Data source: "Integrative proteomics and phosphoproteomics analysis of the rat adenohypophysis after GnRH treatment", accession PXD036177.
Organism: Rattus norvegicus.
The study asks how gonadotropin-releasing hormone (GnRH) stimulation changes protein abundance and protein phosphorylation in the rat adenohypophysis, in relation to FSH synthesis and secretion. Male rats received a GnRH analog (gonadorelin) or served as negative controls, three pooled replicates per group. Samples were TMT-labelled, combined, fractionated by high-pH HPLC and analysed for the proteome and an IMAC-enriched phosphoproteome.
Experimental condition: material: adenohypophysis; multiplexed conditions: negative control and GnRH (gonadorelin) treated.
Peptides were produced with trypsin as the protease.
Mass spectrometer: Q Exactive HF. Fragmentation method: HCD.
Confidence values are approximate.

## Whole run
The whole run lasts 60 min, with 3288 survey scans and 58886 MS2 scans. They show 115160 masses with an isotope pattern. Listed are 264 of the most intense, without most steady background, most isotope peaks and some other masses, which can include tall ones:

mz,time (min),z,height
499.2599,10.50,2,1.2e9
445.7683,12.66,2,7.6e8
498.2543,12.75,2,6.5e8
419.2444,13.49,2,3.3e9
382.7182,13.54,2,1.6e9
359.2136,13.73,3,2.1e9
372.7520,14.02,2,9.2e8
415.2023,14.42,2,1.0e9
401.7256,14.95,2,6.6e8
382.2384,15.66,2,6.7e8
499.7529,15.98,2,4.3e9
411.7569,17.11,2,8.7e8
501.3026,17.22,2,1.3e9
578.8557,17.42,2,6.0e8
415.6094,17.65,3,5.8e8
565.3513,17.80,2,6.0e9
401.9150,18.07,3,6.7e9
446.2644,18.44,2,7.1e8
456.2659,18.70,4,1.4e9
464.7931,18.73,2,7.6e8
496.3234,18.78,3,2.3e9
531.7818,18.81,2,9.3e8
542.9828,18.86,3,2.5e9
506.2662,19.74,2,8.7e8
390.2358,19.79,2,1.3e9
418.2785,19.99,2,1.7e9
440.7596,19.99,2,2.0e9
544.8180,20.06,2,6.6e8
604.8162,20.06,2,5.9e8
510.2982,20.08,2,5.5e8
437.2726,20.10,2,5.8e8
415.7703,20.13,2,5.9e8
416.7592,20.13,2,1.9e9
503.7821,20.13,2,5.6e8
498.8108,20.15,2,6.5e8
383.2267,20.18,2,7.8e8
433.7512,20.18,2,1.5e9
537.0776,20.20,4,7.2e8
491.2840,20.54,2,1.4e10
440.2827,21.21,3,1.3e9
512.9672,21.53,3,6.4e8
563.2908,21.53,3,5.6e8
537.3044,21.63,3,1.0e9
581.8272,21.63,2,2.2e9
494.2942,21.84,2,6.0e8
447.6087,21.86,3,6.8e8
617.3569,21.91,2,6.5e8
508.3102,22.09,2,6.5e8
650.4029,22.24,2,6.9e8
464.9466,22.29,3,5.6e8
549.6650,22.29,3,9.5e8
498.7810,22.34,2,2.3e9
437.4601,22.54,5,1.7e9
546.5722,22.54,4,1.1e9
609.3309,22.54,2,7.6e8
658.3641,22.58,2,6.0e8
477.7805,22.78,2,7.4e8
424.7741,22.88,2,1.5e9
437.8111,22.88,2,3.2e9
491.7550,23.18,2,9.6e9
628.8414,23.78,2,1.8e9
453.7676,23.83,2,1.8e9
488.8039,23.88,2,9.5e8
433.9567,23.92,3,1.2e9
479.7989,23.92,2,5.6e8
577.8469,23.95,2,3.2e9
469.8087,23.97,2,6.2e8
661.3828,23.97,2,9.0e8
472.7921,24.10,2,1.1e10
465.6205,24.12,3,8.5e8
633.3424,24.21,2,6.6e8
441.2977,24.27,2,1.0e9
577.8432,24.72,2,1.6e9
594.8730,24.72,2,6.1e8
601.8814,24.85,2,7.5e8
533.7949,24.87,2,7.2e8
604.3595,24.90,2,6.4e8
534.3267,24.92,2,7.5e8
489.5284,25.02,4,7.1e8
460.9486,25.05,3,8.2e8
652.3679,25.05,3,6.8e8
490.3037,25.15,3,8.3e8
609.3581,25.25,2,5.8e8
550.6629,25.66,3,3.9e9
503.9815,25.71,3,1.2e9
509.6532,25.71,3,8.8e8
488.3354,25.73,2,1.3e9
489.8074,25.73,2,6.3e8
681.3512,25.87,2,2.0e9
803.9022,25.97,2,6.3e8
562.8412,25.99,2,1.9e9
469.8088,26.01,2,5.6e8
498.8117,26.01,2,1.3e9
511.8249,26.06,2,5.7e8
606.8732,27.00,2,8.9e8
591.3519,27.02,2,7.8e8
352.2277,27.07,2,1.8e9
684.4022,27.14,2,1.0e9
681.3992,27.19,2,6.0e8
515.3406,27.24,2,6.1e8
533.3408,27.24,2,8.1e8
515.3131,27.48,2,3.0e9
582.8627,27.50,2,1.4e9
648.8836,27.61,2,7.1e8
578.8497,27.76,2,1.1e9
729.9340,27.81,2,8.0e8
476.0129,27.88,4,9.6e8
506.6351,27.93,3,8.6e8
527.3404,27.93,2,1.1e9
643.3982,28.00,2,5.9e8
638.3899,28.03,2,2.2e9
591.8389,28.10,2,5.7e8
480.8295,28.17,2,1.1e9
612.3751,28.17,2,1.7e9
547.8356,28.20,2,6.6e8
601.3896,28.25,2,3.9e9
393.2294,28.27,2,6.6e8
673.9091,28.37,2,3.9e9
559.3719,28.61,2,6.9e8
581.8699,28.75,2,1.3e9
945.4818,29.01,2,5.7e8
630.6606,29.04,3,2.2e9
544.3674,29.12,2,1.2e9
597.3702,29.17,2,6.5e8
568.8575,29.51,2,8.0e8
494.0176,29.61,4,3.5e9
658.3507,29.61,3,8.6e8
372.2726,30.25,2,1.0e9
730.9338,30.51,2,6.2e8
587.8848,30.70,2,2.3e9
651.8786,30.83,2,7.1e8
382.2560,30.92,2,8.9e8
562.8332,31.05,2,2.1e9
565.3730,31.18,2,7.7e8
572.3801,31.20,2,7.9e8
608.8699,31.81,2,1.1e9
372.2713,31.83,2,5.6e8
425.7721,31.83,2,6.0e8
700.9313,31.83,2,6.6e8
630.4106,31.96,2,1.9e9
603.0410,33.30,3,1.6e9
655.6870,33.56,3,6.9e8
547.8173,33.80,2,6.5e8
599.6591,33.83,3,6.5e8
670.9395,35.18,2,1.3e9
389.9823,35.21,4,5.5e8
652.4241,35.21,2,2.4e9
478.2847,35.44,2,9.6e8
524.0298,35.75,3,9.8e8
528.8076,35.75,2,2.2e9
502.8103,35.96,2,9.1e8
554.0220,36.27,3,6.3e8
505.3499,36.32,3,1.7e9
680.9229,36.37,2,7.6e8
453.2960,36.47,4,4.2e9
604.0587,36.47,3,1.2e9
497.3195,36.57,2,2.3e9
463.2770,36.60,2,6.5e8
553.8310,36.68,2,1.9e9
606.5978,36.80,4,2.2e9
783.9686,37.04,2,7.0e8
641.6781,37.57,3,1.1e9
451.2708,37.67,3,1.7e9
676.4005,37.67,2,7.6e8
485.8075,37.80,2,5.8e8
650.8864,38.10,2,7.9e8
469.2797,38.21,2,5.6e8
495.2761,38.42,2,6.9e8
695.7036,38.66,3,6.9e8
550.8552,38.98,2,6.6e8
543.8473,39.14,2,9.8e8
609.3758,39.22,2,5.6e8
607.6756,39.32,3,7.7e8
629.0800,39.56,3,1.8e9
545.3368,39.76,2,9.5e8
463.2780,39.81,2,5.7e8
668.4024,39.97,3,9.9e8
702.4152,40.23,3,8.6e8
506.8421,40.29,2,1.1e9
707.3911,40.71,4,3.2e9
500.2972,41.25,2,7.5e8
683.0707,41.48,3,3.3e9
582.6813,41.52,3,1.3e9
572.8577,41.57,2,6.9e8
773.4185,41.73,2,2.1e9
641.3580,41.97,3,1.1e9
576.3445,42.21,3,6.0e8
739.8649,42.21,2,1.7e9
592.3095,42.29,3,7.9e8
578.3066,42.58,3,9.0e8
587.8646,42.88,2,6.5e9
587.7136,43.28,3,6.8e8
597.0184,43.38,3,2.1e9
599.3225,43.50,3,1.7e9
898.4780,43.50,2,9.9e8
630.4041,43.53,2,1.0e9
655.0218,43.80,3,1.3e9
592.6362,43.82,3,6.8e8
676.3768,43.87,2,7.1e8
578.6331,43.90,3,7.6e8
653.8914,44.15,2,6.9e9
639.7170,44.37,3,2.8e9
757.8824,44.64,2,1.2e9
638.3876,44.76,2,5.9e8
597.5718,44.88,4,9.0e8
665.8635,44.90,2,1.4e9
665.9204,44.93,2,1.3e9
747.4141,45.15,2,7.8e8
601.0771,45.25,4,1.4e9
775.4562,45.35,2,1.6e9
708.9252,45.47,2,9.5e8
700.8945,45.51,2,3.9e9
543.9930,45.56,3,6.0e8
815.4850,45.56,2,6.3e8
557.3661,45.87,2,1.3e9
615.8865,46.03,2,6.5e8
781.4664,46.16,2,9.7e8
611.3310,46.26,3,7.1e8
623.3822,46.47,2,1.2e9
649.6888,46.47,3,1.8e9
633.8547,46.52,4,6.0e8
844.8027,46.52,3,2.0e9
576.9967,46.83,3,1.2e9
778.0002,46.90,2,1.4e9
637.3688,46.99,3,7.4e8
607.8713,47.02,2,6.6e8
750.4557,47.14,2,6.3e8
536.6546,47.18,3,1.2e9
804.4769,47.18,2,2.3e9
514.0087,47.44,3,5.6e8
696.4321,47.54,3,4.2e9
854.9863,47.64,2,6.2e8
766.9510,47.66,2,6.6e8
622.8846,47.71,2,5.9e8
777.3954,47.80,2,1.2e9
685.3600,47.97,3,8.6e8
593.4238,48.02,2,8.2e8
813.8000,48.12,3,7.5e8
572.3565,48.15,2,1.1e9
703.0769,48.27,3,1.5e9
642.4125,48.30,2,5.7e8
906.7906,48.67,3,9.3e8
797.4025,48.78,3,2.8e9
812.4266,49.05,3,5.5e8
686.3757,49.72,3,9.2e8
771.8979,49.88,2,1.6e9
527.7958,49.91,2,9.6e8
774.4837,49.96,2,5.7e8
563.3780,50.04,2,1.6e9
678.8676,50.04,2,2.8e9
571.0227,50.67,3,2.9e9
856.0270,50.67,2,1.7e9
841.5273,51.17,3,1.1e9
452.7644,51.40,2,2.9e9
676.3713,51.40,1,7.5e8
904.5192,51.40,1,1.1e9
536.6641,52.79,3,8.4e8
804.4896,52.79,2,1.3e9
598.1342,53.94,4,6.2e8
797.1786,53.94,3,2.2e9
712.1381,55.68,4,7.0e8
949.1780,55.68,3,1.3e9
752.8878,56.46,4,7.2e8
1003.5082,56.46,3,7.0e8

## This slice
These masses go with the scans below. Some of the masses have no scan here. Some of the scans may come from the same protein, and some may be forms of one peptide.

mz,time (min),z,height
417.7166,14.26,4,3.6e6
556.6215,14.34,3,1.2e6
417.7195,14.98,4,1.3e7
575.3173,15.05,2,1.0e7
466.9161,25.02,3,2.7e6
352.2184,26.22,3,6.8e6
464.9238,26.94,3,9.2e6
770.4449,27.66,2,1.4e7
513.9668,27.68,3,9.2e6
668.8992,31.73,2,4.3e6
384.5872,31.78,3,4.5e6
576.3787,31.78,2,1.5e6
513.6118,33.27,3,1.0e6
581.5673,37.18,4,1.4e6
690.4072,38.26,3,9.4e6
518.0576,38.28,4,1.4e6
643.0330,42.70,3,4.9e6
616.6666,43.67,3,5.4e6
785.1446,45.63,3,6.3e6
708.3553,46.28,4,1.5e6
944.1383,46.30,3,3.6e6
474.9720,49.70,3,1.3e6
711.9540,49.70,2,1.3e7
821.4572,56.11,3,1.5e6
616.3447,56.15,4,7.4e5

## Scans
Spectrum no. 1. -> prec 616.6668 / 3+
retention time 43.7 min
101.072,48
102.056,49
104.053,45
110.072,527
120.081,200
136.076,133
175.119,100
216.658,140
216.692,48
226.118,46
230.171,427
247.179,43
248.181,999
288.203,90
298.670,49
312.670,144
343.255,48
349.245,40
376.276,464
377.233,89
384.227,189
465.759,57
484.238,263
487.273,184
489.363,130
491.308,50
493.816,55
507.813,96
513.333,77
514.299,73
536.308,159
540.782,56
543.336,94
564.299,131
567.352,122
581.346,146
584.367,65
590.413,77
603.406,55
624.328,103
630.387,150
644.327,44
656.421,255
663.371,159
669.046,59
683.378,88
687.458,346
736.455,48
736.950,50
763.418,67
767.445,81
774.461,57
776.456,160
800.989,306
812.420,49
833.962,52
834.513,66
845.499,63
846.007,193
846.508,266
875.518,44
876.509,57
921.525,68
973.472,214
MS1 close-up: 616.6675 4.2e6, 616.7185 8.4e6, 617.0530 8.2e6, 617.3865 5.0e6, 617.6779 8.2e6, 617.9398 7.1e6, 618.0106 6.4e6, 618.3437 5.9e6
Peaks accounted for: imm. Q (101.07), imm. M (104.05), imm. H (110.07), imm. F (120.08), imm. Y (136.08), y1 (175.12), whole tag (230.17), a3 (536.31), b3 (564.30), y5 (644.33), b4 (663.37), b5 (776.46), b6 (875.52), y8 (973.47)
Top hit: (tmt)-GNYVLVPTMFQHGR (high)

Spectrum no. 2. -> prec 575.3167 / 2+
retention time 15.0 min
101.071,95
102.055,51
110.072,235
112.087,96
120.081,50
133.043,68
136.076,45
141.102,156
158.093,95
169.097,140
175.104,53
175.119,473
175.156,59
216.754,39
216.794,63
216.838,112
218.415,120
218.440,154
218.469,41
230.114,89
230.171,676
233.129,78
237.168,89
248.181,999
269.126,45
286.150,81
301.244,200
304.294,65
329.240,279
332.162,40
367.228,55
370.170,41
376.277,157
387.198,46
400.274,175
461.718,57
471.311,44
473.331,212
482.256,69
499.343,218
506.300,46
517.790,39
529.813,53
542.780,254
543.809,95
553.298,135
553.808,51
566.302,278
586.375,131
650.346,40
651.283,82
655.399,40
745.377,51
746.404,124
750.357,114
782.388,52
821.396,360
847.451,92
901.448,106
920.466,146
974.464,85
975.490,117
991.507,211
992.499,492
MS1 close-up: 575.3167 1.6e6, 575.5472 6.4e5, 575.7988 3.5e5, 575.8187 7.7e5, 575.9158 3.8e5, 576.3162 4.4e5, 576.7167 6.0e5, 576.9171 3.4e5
Peaks accounted for: imm. Q (101.07), imm. R-NH3 (112.09), imm. C(cam) (133.04), y1-NH3 (158.09), y1 (175.12), whole tag (230.17), y2-NH3 (286.15), a1 (301.24), b1 (329.24), y3-NH3 (387.20), b2 (400.27), b3 (499.34), parent-H2O^2 (566.30), b4 (586.38), y5 (651.28), b5 (746.40), y6 (750.36), y7 (821.40), b6 (847.45)
Top hit: (tmt)-VAVSC(cam)TQR (very high)

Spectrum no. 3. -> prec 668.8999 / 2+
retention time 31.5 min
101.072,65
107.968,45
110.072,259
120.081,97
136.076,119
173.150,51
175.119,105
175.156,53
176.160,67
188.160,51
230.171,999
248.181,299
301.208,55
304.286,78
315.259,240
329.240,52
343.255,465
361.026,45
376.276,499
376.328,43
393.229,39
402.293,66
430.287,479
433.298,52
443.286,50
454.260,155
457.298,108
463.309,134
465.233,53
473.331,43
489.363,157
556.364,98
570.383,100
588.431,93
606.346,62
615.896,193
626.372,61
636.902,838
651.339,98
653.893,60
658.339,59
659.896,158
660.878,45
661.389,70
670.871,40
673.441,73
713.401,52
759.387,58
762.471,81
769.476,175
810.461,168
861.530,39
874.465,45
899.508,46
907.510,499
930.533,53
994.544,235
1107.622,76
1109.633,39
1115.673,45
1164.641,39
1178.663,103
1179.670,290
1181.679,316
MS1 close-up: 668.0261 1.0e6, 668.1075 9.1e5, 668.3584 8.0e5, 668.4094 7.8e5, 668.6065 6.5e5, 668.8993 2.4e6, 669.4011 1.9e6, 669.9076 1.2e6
Peaks accounted for: imm. Y (136.08), whole tag (230.17), a1 (315.26), b1 (343.26), y1 (376.28), a2 (402.29), b2 (430.29), y6^2 (454.26), y2 (463.31), y3 (626.37), parent-H2O^2 (659.90), y4 (713.40), y5 (810.46), y6 (907.51), y7 (994.54)
Top hit: (tmt)-LSPPSYSK(tmt) (very high)

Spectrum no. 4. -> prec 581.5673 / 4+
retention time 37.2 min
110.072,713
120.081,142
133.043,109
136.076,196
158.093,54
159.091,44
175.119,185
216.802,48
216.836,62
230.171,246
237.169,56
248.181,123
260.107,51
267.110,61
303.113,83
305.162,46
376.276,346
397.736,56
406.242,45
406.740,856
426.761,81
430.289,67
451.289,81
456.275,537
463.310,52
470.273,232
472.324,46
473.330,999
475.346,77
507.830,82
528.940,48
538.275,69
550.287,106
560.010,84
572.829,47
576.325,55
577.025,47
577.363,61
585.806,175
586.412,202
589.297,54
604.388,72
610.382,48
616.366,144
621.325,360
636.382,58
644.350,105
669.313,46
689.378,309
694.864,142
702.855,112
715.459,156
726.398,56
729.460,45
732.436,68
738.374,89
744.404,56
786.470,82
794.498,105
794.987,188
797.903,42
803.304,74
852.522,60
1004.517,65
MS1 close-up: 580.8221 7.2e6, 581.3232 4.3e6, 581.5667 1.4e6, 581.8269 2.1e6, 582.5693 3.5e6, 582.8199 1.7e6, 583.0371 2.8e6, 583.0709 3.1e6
Peaks accounted for: imm. C(cam) (133.04), imm. W (159.09), whole tag (230.17), y1 (376.28), b2 (430.29), y5^2 (576.33), b3 (616.37), y7^2 (689.38), b4 (729.46), b5 (786.47), y9^2 (797.90)
Top hit: (tmt)-TVWLGC(cam)PEK(tmt)C(cam)EEK(tmt) (moderate)

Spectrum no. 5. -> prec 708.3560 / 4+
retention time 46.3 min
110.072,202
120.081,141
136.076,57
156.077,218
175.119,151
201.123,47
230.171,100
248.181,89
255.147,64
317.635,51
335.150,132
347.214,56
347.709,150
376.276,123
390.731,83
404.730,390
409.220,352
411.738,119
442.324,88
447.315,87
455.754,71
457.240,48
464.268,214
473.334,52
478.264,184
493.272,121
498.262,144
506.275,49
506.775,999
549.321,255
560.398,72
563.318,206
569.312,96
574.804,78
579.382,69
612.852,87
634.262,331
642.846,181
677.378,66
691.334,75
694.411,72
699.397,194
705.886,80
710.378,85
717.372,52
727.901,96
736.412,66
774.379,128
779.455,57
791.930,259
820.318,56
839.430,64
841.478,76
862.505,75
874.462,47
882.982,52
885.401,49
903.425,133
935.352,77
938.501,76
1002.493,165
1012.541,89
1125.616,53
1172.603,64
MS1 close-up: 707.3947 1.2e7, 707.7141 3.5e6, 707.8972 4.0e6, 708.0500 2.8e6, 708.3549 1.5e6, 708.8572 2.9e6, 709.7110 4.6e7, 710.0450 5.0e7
Peaks accounted for: imm. F (120.08), y1 (175.12), whole tag (230.17), y5^2 (317.64), y2 (335.15), b5^2 (569.31), y5 (634.26), b6^2 (642.85), b8^2 (727.90), b9^2 (791.93), b11-H2O^2 (882.98), y8 (935.35)
Top hit: (tmt)-K(tmt)FC(cam)DQFLGQVTLDADPSDC(cam)R (very high)

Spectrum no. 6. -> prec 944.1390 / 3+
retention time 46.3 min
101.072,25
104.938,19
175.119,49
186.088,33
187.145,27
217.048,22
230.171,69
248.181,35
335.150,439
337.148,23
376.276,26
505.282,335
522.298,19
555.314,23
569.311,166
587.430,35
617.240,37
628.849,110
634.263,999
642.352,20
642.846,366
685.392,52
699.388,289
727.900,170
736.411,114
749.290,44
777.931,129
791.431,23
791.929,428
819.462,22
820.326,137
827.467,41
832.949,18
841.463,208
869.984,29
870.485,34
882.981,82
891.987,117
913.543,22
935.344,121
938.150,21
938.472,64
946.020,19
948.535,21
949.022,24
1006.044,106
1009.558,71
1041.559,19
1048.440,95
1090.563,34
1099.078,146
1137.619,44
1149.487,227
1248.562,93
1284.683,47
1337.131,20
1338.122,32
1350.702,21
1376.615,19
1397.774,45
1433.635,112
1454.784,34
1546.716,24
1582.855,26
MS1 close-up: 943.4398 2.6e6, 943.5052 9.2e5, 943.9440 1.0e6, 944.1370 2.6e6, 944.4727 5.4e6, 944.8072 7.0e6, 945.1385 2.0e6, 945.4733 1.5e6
The same neutral mass as scan 5, in a different charge state and at about the same time. Recurring here: that scan's b5^2, b6^2, b8^2, b9^2, y1, y2 and y5.
Peaks accounted for: imm. Q (101.07), y1 (175.12), internal GQ (186.09), whole tag (230.17), y2 (335.15), b4^2 (505.28), b5^2 (569.31), b1 (587.43), y5-NH3 (617.24), y5 (634.26), b6^2 (642.85), b7^2 (699.39), b8^2 (727.90), y6 (749.29), b9^2 (791.93), y7 (820.33), b10-NH3^2 (832.95), b10^2 (841.46), b11-H2O^2 (882.98), b11^2 (891.99), b12^2 (948.54), b13^2 (1006.04), b4 (1009.56), b14^2 (1041.56), y9 (1048.44), b15-NH3^2 (1090.56), b15^2 (1099.08), b5 (1137.62), y10 (1149.49), y11 (1248.56), b6 (1284.68), y12 (1376.62), b7 (1397.77), y13 (1433.64), b8 (1454.78), y14 (1546.72), b9 (1582.86)
Top hit: (tmt)-K(tmt)FC(cam)DQFLGQVTLDADPSDC(cam)R (very high)

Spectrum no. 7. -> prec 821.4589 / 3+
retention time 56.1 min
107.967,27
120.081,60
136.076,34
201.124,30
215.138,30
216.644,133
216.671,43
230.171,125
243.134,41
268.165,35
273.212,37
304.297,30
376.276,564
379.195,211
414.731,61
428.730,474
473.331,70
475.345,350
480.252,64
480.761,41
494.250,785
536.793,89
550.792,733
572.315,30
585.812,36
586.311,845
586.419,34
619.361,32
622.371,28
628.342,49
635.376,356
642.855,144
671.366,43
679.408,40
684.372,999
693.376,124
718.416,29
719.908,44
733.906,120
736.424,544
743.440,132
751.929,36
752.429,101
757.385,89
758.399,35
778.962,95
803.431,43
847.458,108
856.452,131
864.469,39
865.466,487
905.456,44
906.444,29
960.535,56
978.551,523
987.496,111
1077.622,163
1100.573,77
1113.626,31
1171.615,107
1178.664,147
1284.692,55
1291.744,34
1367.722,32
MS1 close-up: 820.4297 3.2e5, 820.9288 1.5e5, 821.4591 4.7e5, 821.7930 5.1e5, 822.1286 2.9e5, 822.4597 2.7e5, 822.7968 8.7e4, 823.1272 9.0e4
Peaks accounted for: imm. F (120.08), internal TV (201.12), internal LT (215.14), whole tag (230.17), internal LE (243.13), y1 (376.28), b4^2 (379.20), b5^2 (428.73), y2 (475.35), b6^2 (494.25), b7^2 (550.79), b8^2 (586.31), b3 (628.34), y3 (635.38), b9^2 (642.86), b10-H2O^2 (684.37), b10^2 (693.38), y4-H2O (718.42), b11-H2O^2 (733.91), y4 (736.42), b4 (757.39), y5-H2O (847.46), b5 (856.45), y5 (865.47), y6-H2O (960.54), y6 (978.55), b6 (987.50), y7 (1077.62), b7 (1100.57), b8 (1171.62), y8 (1178.66), b9 (1284.69), y9 (1291.74)
Top hit: (tmt)-NFHEVMLALTVLETC(cam)VK(tmt) (very high)

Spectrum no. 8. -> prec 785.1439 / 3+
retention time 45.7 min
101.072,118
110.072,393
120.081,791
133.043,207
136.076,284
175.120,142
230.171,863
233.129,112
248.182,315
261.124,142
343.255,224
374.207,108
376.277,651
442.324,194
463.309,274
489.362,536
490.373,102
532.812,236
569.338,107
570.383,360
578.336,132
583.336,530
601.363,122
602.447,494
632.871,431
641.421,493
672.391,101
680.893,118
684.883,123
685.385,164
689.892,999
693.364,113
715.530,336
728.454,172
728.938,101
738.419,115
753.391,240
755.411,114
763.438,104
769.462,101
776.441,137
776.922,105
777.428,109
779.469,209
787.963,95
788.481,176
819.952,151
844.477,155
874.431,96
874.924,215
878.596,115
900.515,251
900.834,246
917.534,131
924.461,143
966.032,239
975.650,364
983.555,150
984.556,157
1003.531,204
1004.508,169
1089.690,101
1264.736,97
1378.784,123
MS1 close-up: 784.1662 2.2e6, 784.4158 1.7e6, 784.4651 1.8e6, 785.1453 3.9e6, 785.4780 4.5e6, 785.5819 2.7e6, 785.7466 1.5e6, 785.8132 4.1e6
Peaks accounted for: imm. Y (136.08), whole tag (230.17), internal PYL (374.21), y1 (376.28), y2 (489.36), b5^2 (532.81), b6^2 (583.34), y3 (602.45), b7^2 (632.87), b8-H2O^2 (680.89), b8^2 (689.89), y4 (715.53), b9^2 (738.42), parent-NH3^3 (779.47), b10^2 (819.95), y5 (878.60), y6 (975.65), y7 (1089.69), b7 (1264.74), b8 (1378.78)
Top hit: (tmt)-K(tmt)YANETVNPYLIIK(tmt) (very high)

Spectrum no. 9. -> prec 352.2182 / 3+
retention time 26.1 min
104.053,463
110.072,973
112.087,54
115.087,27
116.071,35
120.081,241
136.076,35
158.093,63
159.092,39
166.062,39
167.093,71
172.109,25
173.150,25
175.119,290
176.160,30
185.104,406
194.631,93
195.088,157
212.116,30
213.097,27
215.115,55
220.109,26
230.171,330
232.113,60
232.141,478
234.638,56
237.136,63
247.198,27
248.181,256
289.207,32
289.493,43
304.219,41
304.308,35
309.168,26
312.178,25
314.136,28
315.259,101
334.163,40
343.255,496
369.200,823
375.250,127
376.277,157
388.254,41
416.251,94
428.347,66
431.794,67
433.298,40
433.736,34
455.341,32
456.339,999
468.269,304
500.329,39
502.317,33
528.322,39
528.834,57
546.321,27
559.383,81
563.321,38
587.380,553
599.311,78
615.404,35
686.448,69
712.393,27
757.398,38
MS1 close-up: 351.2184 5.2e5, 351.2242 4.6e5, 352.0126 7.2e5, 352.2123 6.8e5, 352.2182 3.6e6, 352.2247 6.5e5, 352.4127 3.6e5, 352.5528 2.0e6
Peaks accounted for: imm. M (104.05), imm. H (110.07), imm. R-NH3 (112.09), y1-NH3 (158.09), internal HG-CO (167.09), y1 (175.12), y3^2 (185.10), internal HG (195.09), y2-NH3 (215.12), whole tag (230.17), y2 (232.14), y4^2 (234.64), internal VH (237.14), a1 (315.26), b1 (343.26), y3 (369.20), a2 (428.35), b2 (456.34), y4 (468.27), a3 (559.38), b3 (587.38), y5 (599.31), b4 (686.45), y6 (712.39)
Top hit: (tmt)-LLMVHGR (very high)

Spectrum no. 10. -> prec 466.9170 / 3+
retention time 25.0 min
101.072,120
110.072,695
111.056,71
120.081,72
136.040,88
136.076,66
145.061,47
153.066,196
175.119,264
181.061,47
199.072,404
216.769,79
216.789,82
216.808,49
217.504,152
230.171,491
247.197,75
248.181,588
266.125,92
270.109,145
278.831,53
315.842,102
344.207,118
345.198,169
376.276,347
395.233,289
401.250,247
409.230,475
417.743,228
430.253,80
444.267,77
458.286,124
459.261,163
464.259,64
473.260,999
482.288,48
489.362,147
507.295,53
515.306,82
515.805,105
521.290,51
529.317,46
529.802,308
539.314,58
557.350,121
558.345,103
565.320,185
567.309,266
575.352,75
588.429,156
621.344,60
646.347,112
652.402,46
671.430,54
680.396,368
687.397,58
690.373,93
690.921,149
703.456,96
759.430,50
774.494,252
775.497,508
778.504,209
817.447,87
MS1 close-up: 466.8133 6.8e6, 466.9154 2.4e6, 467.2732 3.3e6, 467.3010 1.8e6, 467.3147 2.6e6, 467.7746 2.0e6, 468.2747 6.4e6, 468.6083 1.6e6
Peaks accounted for: nothing assigned
Top hit: unknown

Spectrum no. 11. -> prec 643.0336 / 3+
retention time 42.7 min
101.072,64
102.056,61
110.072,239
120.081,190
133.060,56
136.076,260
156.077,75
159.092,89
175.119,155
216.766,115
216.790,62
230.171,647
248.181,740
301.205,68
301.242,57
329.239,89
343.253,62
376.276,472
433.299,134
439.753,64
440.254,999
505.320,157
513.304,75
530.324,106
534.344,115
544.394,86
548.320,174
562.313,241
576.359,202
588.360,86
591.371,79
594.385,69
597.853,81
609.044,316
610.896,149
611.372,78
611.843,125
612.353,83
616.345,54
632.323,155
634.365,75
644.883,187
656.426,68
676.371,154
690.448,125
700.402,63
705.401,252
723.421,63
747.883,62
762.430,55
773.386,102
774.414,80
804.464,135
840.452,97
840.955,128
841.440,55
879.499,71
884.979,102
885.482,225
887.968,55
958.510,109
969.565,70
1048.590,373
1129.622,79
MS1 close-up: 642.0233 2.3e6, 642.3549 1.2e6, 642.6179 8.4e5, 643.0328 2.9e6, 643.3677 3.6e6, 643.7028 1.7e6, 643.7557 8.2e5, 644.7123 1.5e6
Peaks accounted for: nothing assigned
Top hit: unknown

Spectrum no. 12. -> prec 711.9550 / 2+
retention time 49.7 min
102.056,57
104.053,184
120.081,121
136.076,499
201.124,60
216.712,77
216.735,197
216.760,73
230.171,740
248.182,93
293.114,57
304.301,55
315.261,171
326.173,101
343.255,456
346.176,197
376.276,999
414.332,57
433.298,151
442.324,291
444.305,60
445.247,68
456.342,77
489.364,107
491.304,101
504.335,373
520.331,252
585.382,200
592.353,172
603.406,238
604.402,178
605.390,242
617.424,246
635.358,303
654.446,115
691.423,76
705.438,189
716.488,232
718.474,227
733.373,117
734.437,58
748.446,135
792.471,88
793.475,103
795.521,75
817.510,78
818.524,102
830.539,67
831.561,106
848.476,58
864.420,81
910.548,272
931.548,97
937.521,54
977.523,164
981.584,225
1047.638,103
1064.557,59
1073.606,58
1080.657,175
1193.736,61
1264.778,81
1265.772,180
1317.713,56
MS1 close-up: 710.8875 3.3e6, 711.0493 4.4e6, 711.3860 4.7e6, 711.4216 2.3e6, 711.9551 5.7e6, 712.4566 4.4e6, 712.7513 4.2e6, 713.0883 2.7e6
Peaks accounted for: imm. Y (136.08), whole tag (230.17), a1 (315.26), b1 (343.26), y1 (376.28), a2 (414.33), b2 (442.32), y2 (491.30), y3 (592.35), b3 (605.39), y4 (705.44), b4 (718.47), y5 (818.52), b5 (831.56), y6 (981.58), b7 (1047.64), y7 (1080.66)
Top hit: (tmt)-LVYLLTDK(tmt) (very high)
Another precursor seems to contribute: (tmt)-LIEPLDYENVIVQK(tmt) [z=3] - b2 (456.34), y2 (504.34), b3 (585.38), y3 (603.41), y4 (716.49), b5 (795.52), b6 (910.55), b7 (1073.61)

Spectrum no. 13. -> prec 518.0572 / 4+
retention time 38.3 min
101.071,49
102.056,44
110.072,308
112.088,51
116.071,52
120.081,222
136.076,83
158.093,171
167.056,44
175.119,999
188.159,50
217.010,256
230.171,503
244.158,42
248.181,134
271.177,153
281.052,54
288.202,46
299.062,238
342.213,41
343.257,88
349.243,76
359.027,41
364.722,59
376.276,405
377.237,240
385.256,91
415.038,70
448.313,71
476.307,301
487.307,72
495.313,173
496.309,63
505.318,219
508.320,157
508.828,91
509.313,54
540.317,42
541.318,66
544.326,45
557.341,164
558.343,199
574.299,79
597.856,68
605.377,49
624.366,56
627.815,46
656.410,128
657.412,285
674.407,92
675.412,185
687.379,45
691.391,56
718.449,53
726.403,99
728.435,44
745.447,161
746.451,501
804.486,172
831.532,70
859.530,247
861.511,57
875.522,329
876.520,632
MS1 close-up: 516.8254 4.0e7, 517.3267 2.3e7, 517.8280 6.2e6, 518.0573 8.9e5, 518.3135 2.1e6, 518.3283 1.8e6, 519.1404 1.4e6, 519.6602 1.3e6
Peaks accounted for: imm. Q (101.07), imm. E (102.06), imm. H (110.07), whole tag (230.17), y2-H2O^2 (244.16), y1 (376.28), y2-H2O (487.31), y2 (505.32), b9^2 (597.86), b10-H2O^2 (624.37), b4 (657.41), b12^2 (726.40)
Top hit: (tmt)-VVTQITVHSAEGLEK(tmt) (high)

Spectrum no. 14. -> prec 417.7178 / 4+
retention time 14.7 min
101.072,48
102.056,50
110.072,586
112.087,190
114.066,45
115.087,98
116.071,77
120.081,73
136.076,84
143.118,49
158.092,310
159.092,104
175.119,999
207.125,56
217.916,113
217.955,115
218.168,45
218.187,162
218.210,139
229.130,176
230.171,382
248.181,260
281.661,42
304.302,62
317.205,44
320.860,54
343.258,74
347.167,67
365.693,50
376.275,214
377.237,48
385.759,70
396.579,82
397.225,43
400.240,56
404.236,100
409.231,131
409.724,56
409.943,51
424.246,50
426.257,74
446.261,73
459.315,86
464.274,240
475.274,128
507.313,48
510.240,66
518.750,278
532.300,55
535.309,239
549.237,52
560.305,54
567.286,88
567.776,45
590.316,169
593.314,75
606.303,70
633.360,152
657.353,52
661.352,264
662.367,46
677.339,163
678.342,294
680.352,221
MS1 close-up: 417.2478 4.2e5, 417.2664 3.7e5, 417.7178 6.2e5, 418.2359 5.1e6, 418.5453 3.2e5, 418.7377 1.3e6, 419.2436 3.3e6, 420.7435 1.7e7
Peaks accounted for: imm. H (110.07), imm. R-NH3 (112.09), imm. F (120.08), y1-NH3 (158.09), y1 (175.12), whole tag (230.17), y3 (347.17), b1 (377.24), b2-H2O (446.26), b2 (464.27), a3 (507.31), y9-NH3^2 (510.24), y9^2 (518.75), b3 (535.31), y10^2 (567.29), b10^2 (661.35)
Top hit: (tmt)-FSAPPSRPHDGDR (very high)

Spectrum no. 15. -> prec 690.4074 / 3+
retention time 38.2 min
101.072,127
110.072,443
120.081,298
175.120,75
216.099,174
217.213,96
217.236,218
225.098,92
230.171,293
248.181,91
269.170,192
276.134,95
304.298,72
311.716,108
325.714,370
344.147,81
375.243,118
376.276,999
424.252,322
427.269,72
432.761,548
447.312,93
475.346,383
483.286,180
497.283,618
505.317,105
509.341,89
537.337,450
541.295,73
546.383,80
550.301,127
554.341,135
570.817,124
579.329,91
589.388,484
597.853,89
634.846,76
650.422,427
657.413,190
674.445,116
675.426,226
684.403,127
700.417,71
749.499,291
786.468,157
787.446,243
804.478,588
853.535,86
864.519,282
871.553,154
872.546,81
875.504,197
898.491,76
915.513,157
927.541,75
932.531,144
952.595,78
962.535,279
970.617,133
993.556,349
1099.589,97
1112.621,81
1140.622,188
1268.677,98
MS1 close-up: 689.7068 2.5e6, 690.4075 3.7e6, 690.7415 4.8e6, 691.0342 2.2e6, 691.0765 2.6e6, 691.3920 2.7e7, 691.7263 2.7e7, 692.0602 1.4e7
The same neutral mass as scan 13, in a different charge state and at about the same time. The peaks in common include that scan's b4, b9^2, y1 and y2.
Peaks accounted for: imm. Q (101.07), imm. H (110.07), whole tag (230.17), y1 (376.28), y2 (505.32), y8-H2O^2 (541.30), y8^2 (550.30), b8^2 (554.34), b9^2 (597.85), b4 (657.41), y4 (675.43), parent-H2O^3 (684.40), y5-NH3 (787.45), y5 (804.48), b6-H2O (853.54), b6 (871.55), y6 (875.50), b7-H2O (952.60), y7 (962.54), b7 (970.62), y8 (1099.59)
Top hit: (tmt)-VVTQITVHSAEGLEK(tmt) (very high)
Another precursor seems to contribute: (tmt)-GHILVDEFQNTNVK(tmt) [z=3] - b2 (424.25), y2 (475.35), b3 (537.34), y3 (589.39), b4 (650.42), b6 (864.52), y6 (932.53), b7 (993.56), b8 (1140.62), b9 (1268.68)

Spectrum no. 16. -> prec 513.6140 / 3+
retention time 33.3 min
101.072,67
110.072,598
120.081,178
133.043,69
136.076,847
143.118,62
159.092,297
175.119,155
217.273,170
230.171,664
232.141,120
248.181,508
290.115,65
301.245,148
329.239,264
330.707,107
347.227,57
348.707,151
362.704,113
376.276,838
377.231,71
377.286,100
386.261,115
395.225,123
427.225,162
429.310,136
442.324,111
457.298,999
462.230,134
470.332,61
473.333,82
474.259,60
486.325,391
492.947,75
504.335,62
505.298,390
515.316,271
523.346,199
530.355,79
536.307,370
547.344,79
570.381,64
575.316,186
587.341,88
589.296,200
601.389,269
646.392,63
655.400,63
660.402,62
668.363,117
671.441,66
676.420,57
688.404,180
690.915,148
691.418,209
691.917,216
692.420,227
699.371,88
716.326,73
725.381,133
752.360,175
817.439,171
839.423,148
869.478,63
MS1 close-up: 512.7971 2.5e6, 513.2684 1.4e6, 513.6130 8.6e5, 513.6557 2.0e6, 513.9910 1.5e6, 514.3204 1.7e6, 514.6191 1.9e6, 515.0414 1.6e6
Peaks accounted for: imm. Q (101.07), imm. C(cam) (133.04), imm. Y (136.08), imm. W (159.09), whole tag (230.17), y1 (376.28), y2-H2O (486.33), y2 (504.34), y7^2 (575.32), b3 (589.30), y3 (601.39), b4 (752.36)
Top hit: (tmt)-C(cam)AQYWPQK(tmt) (moderate)
Another precursor seems to contribute: (tmt)-FQYGNYC(cam)K(tmt) [z=3] - b2 (505.30), y2 (536.31), b3 (668.36), y3 (699.37), b4 (725.38), b5 (839.42)

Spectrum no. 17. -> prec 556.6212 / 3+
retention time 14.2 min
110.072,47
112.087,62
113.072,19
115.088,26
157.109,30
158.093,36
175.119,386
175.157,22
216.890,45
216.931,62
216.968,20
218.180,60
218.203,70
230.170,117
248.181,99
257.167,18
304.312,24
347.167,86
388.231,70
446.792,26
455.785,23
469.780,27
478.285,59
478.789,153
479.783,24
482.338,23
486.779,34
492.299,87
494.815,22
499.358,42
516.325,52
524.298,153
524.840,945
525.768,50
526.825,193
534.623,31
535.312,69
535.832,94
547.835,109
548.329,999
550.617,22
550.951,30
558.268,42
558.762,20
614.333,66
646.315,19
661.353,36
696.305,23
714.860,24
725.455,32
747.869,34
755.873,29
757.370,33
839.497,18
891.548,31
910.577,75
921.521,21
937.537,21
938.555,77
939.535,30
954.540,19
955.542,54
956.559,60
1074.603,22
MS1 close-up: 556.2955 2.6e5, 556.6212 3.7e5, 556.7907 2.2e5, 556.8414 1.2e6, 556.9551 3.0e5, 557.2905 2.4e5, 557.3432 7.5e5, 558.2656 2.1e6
Same neutral mass as scan 14, in a different charge state. The peaks in common include that scan's b3, b10^2, y1 and y3.
Peaks accounted for: imm. H (110.07), imm. R-NH3 (112.09), y1-H2O (157.11), y1-NH3 (158.09), y1 (175.12), whole tag (230.17), y3 (347.17), b7^2 (486.78), b3 (535.31), parent-H2O^3 (550.62), parent-NH3^3 (550.95), y10-H2O^2 (558.27), y10-NH3^2 (558.76), y12^2 (646.32), b10^2 (661.35), y6 (696.31), b7-H2O (954.54)
Top hit: (tmt)-FSAPPSRPHDGDR (high)

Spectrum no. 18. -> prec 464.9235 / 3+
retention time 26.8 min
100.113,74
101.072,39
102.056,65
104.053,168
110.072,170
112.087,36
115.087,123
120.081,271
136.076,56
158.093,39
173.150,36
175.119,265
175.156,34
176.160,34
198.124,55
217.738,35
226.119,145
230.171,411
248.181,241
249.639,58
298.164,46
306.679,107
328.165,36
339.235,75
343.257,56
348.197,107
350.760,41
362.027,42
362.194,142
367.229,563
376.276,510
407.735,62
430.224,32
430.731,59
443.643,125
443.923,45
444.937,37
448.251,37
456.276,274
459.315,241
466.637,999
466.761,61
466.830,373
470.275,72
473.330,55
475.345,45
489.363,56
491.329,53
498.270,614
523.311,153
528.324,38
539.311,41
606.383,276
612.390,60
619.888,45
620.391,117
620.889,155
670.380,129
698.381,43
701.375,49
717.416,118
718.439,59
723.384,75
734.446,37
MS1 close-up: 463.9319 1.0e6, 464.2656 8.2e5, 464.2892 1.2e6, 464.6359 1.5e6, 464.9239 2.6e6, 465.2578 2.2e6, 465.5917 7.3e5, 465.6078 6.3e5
Peaks accounted for: imm. Q (101.07), imm. M (104.05), imm. H (110.07), imm. F (120.08), whole tag (230.17), b2^2 (249.64), b3^2 (298.16), a1 (339.24), b4^2 (362.19), b1 (367.23), y1 (376.28), y5^2 (448.25), y2-CH4SO (459.32), a2 (470.28), b2 (498.27), y2 (523.31), y3-CH4SO (606.38), y3 (670.38), b4 (723.38)
Top hit: (tmt)-HMPQFM(ox)K(tmt) (very high)

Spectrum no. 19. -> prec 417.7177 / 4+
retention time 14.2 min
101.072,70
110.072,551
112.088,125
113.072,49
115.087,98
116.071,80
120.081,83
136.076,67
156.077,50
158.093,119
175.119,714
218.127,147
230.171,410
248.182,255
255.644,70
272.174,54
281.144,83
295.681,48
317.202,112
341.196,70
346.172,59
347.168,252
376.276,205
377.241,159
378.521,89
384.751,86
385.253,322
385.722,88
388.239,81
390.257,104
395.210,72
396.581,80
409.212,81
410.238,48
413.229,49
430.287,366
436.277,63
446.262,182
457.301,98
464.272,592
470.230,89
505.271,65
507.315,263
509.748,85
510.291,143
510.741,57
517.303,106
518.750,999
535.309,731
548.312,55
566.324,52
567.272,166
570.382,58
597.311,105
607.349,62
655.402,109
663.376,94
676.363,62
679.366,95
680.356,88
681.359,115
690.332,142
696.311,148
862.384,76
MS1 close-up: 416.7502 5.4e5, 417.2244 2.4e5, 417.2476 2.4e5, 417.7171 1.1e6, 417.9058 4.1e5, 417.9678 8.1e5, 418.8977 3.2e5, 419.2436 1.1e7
Same neutral mass as scan 17, at another charge and at about the same time. The peaks in common include scan 17's b3, y1, y3 and y6.
Peaks accounted for: imm. H (110.07), imm. R-NH3 (112.09), imm. F (120.08), y1-NH3 (158.09), y1 (175.12), whole tag (230.17), internal PSR (341.20), y9^3 (346.17), y3 (347.17), b1 (377.24), y10^3 (378.52), a2 (436.28), b2-H2O (446.26), b2 (464.27), y8^2 (470.23), a3 (507.32), y9-H2O^2 (509.75), b3-H2O (517.30), y9^2 (518.75), b3 (535.31), y10^2 (567.27), internal PSRPHD (690.33), y6 (696.31)
Top hit: (tmt)-FSAPPSRPHDGDR (very high)

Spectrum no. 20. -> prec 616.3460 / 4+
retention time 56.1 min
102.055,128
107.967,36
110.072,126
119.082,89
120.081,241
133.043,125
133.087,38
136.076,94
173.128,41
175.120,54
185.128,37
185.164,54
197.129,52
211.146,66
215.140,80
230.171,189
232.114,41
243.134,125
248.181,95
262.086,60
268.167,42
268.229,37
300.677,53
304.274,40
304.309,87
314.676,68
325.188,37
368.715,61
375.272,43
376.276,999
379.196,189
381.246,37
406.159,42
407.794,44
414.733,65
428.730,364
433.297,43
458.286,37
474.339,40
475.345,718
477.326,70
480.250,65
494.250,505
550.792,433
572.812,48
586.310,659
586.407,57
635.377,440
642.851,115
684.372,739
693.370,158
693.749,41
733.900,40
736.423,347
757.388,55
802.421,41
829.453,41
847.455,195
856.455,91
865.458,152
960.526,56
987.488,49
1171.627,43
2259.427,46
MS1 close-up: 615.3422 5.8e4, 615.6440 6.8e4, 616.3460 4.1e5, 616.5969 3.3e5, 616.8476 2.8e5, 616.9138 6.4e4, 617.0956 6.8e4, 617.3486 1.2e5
The same neutral mass as scan 7, in a different charge state and at about the same time. Recurring here: scan 7's b8^2, b9^2, b10^2, y1, y2, y3, y4 and y5.
Peaks accounted for: imm. E (102.06), imm. H (110.07), imm. F (120.08), imm. C(cam) (133.04), internal LA (185.13), internal LT-H2O (197.13), internal LT (215.14), whole tag (230.17), internal LE (243.13), internal TC(cam) (262.09), b3^2 (314.68), y4^2 (368.72), y1 (376.28), b4^2 (379.20), b5^2 (428.73), y2 (475.35), b6^2 (494.25), b7^2 (550.79), b8^2 (586.31), y3 (635.38), b9^2 (642.85), b10-H2O^2 (684.37), b10^2 (693.37), b11-H2O^2 (733.90), y4 (736.42), b4 (757.39), y5-H2O (847.46), b5 (856.46), y5 (865.46), b6 (987.49), b8 (1171.63)
Top hit: (tmt)-NFHEVMLALTVLETC(cam)VK(tmt) (very high)

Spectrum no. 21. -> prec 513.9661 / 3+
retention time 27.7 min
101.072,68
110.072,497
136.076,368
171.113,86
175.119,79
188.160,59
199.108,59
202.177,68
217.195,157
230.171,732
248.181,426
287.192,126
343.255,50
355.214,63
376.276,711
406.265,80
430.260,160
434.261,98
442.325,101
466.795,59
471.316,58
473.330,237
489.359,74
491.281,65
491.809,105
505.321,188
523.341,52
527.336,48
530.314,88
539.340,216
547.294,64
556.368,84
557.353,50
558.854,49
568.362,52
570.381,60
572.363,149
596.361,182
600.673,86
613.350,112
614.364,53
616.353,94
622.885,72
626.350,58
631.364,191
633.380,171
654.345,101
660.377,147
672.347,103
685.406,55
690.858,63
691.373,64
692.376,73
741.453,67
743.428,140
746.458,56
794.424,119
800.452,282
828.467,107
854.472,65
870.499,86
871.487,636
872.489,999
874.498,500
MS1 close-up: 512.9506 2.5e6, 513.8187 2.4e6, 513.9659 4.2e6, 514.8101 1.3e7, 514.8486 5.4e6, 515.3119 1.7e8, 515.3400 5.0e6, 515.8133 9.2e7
Peaks accounted for: imm. Q (101.07), imm. Y (136.08), whole tag (230.17), y1 (376.28), y2 (505.32), b3 (530.31), b4-H2O (613.35), y3-NH3 (616.35), b4 (631.36), y3 (633.38), y4 (746.46), b5 (794.42)
Top hit: (tmt)-ATQTYLQEK(tmt) (very high)

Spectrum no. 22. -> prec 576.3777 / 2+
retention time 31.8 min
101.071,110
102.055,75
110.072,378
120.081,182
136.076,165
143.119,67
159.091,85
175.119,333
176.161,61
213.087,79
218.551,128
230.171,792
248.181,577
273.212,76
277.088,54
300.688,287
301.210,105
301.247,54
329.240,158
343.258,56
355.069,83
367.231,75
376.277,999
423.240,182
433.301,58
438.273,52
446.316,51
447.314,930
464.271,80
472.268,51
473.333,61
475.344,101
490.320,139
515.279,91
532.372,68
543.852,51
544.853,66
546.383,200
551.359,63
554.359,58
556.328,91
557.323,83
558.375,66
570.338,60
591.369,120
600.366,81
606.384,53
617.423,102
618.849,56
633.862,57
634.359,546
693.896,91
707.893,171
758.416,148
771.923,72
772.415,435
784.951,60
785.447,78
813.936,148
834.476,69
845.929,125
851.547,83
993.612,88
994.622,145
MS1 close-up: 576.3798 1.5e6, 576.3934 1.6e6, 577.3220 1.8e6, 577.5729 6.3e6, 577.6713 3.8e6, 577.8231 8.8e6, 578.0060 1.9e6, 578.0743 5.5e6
Peaks accounted for: imm. H (110.07), y1 (175.12), whole tag (230.17), a1 (273.21), b1 (301.21), b5-H2O^2 (367.23), b2 (438.27), b3 (551.36), y7 (851.55)
Top hit: (tmt)-AHIVTLLR (high)

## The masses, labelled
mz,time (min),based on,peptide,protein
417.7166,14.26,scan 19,(tmt)-FSAPPSRPHDGDR,Ylpm1
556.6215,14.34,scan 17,(tmt)-FSAPPSRPHDGDR,Ylpm1
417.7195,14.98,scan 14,(tmt)-FSAPPSRPHDGDR,Ylpm1
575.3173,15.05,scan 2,(tmt)-VAVSC(cam)TQR,Atp9b
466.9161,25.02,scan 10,unknown,-
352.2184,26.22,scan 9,(tmt)-LLMVHGR,Atp9b
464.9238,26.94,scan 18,(tmt)-HMPQFM(ox)K(tmt),Rexo2
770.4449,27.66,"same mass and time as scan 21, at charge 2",(tmt)-ATQTYLQEK(tmt),Ylpm1
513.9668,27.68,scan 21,(tmt)-ATQTYLQEK(tmt),Ylpm1
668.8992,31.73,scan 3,(tmt)-LSPPSYSK(tmt),Atp9b
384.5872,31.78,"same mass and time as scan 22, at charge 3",(tmt)-AHIVTLLR,Atp9b
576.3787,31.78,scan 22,(tmt)-AHIVTLLR,Atp9b
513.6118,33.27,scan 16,(tmt)-C(cam)AQYWPQK(tmt) (uncertain),"Ptpn1, if the peptide is right"
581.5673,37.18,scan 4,(tmt)-TVWLGC(cam)PEK(tmt)C(cam)EEK(tmt) (uncertain),"Atp9b, if the peptide is right"
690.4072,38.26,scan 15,(tmt)-VVTQITVHSAEGLEK(tmt),Capn6
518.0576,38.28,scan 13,(tmt)-VVTQITVHSAEGLEK(tmt),Capn6
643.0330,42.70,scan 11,unknown,-
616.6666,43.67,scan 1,(tmt)-GNYVLVPTMFQHGR,Capn6
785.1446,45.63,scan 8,(tmt)-K(tmt)YANETVNPYLIIK(tmt),Capn6
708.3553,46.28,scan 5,(tmt)-K(tmt)FC(cam)DQFLGQVTLDADPSDC(cam)R,Capn6
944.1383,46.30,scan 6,(tmt)-K(tmt)FC(cam)DQFLGQVTLDADPSDC(cam)R,Capn6
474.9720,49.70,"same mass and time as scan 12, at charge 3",(tmt)-LVYLLTDK(tmt),Atp9b
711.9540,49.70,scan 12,(tmt)-LVYLLTDK(tmt),Atp9b
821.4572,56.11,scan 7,(tmt)-NFHEVMLALTVLETC(cam)VK(tmt),Tom1
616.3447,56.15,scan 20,(tmt)-NFHEVMLALTVLETC(cam)VK(tmt),Tom1

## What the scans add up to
- Scans 1, 5, 6, 8, 13 and 15: 4 peptides of Calpain-6 (Capn6, A6KG84). These scans cover residues 465-478, 516-544 and 587-606 of its 641 residues.
- Scans 2, 3, 9, 12 and 22: 5 peptides of Probable phospholipid-transporting ATPase IIB (Atp9b, D4ABB8). These scans cover residues 279-286, 462-469, 855-862, 916-922 and 1137-1144 of its 1147 residues. Scan 4 may belong here too.
- Scans 14, 17, 19 and 21: 2 peptides of YLP motif-containing protein 1 (Ylpm1, A0A0G2JYQ3). These scans cover residues 490-498 and 1231-1243 of its 2131 residues.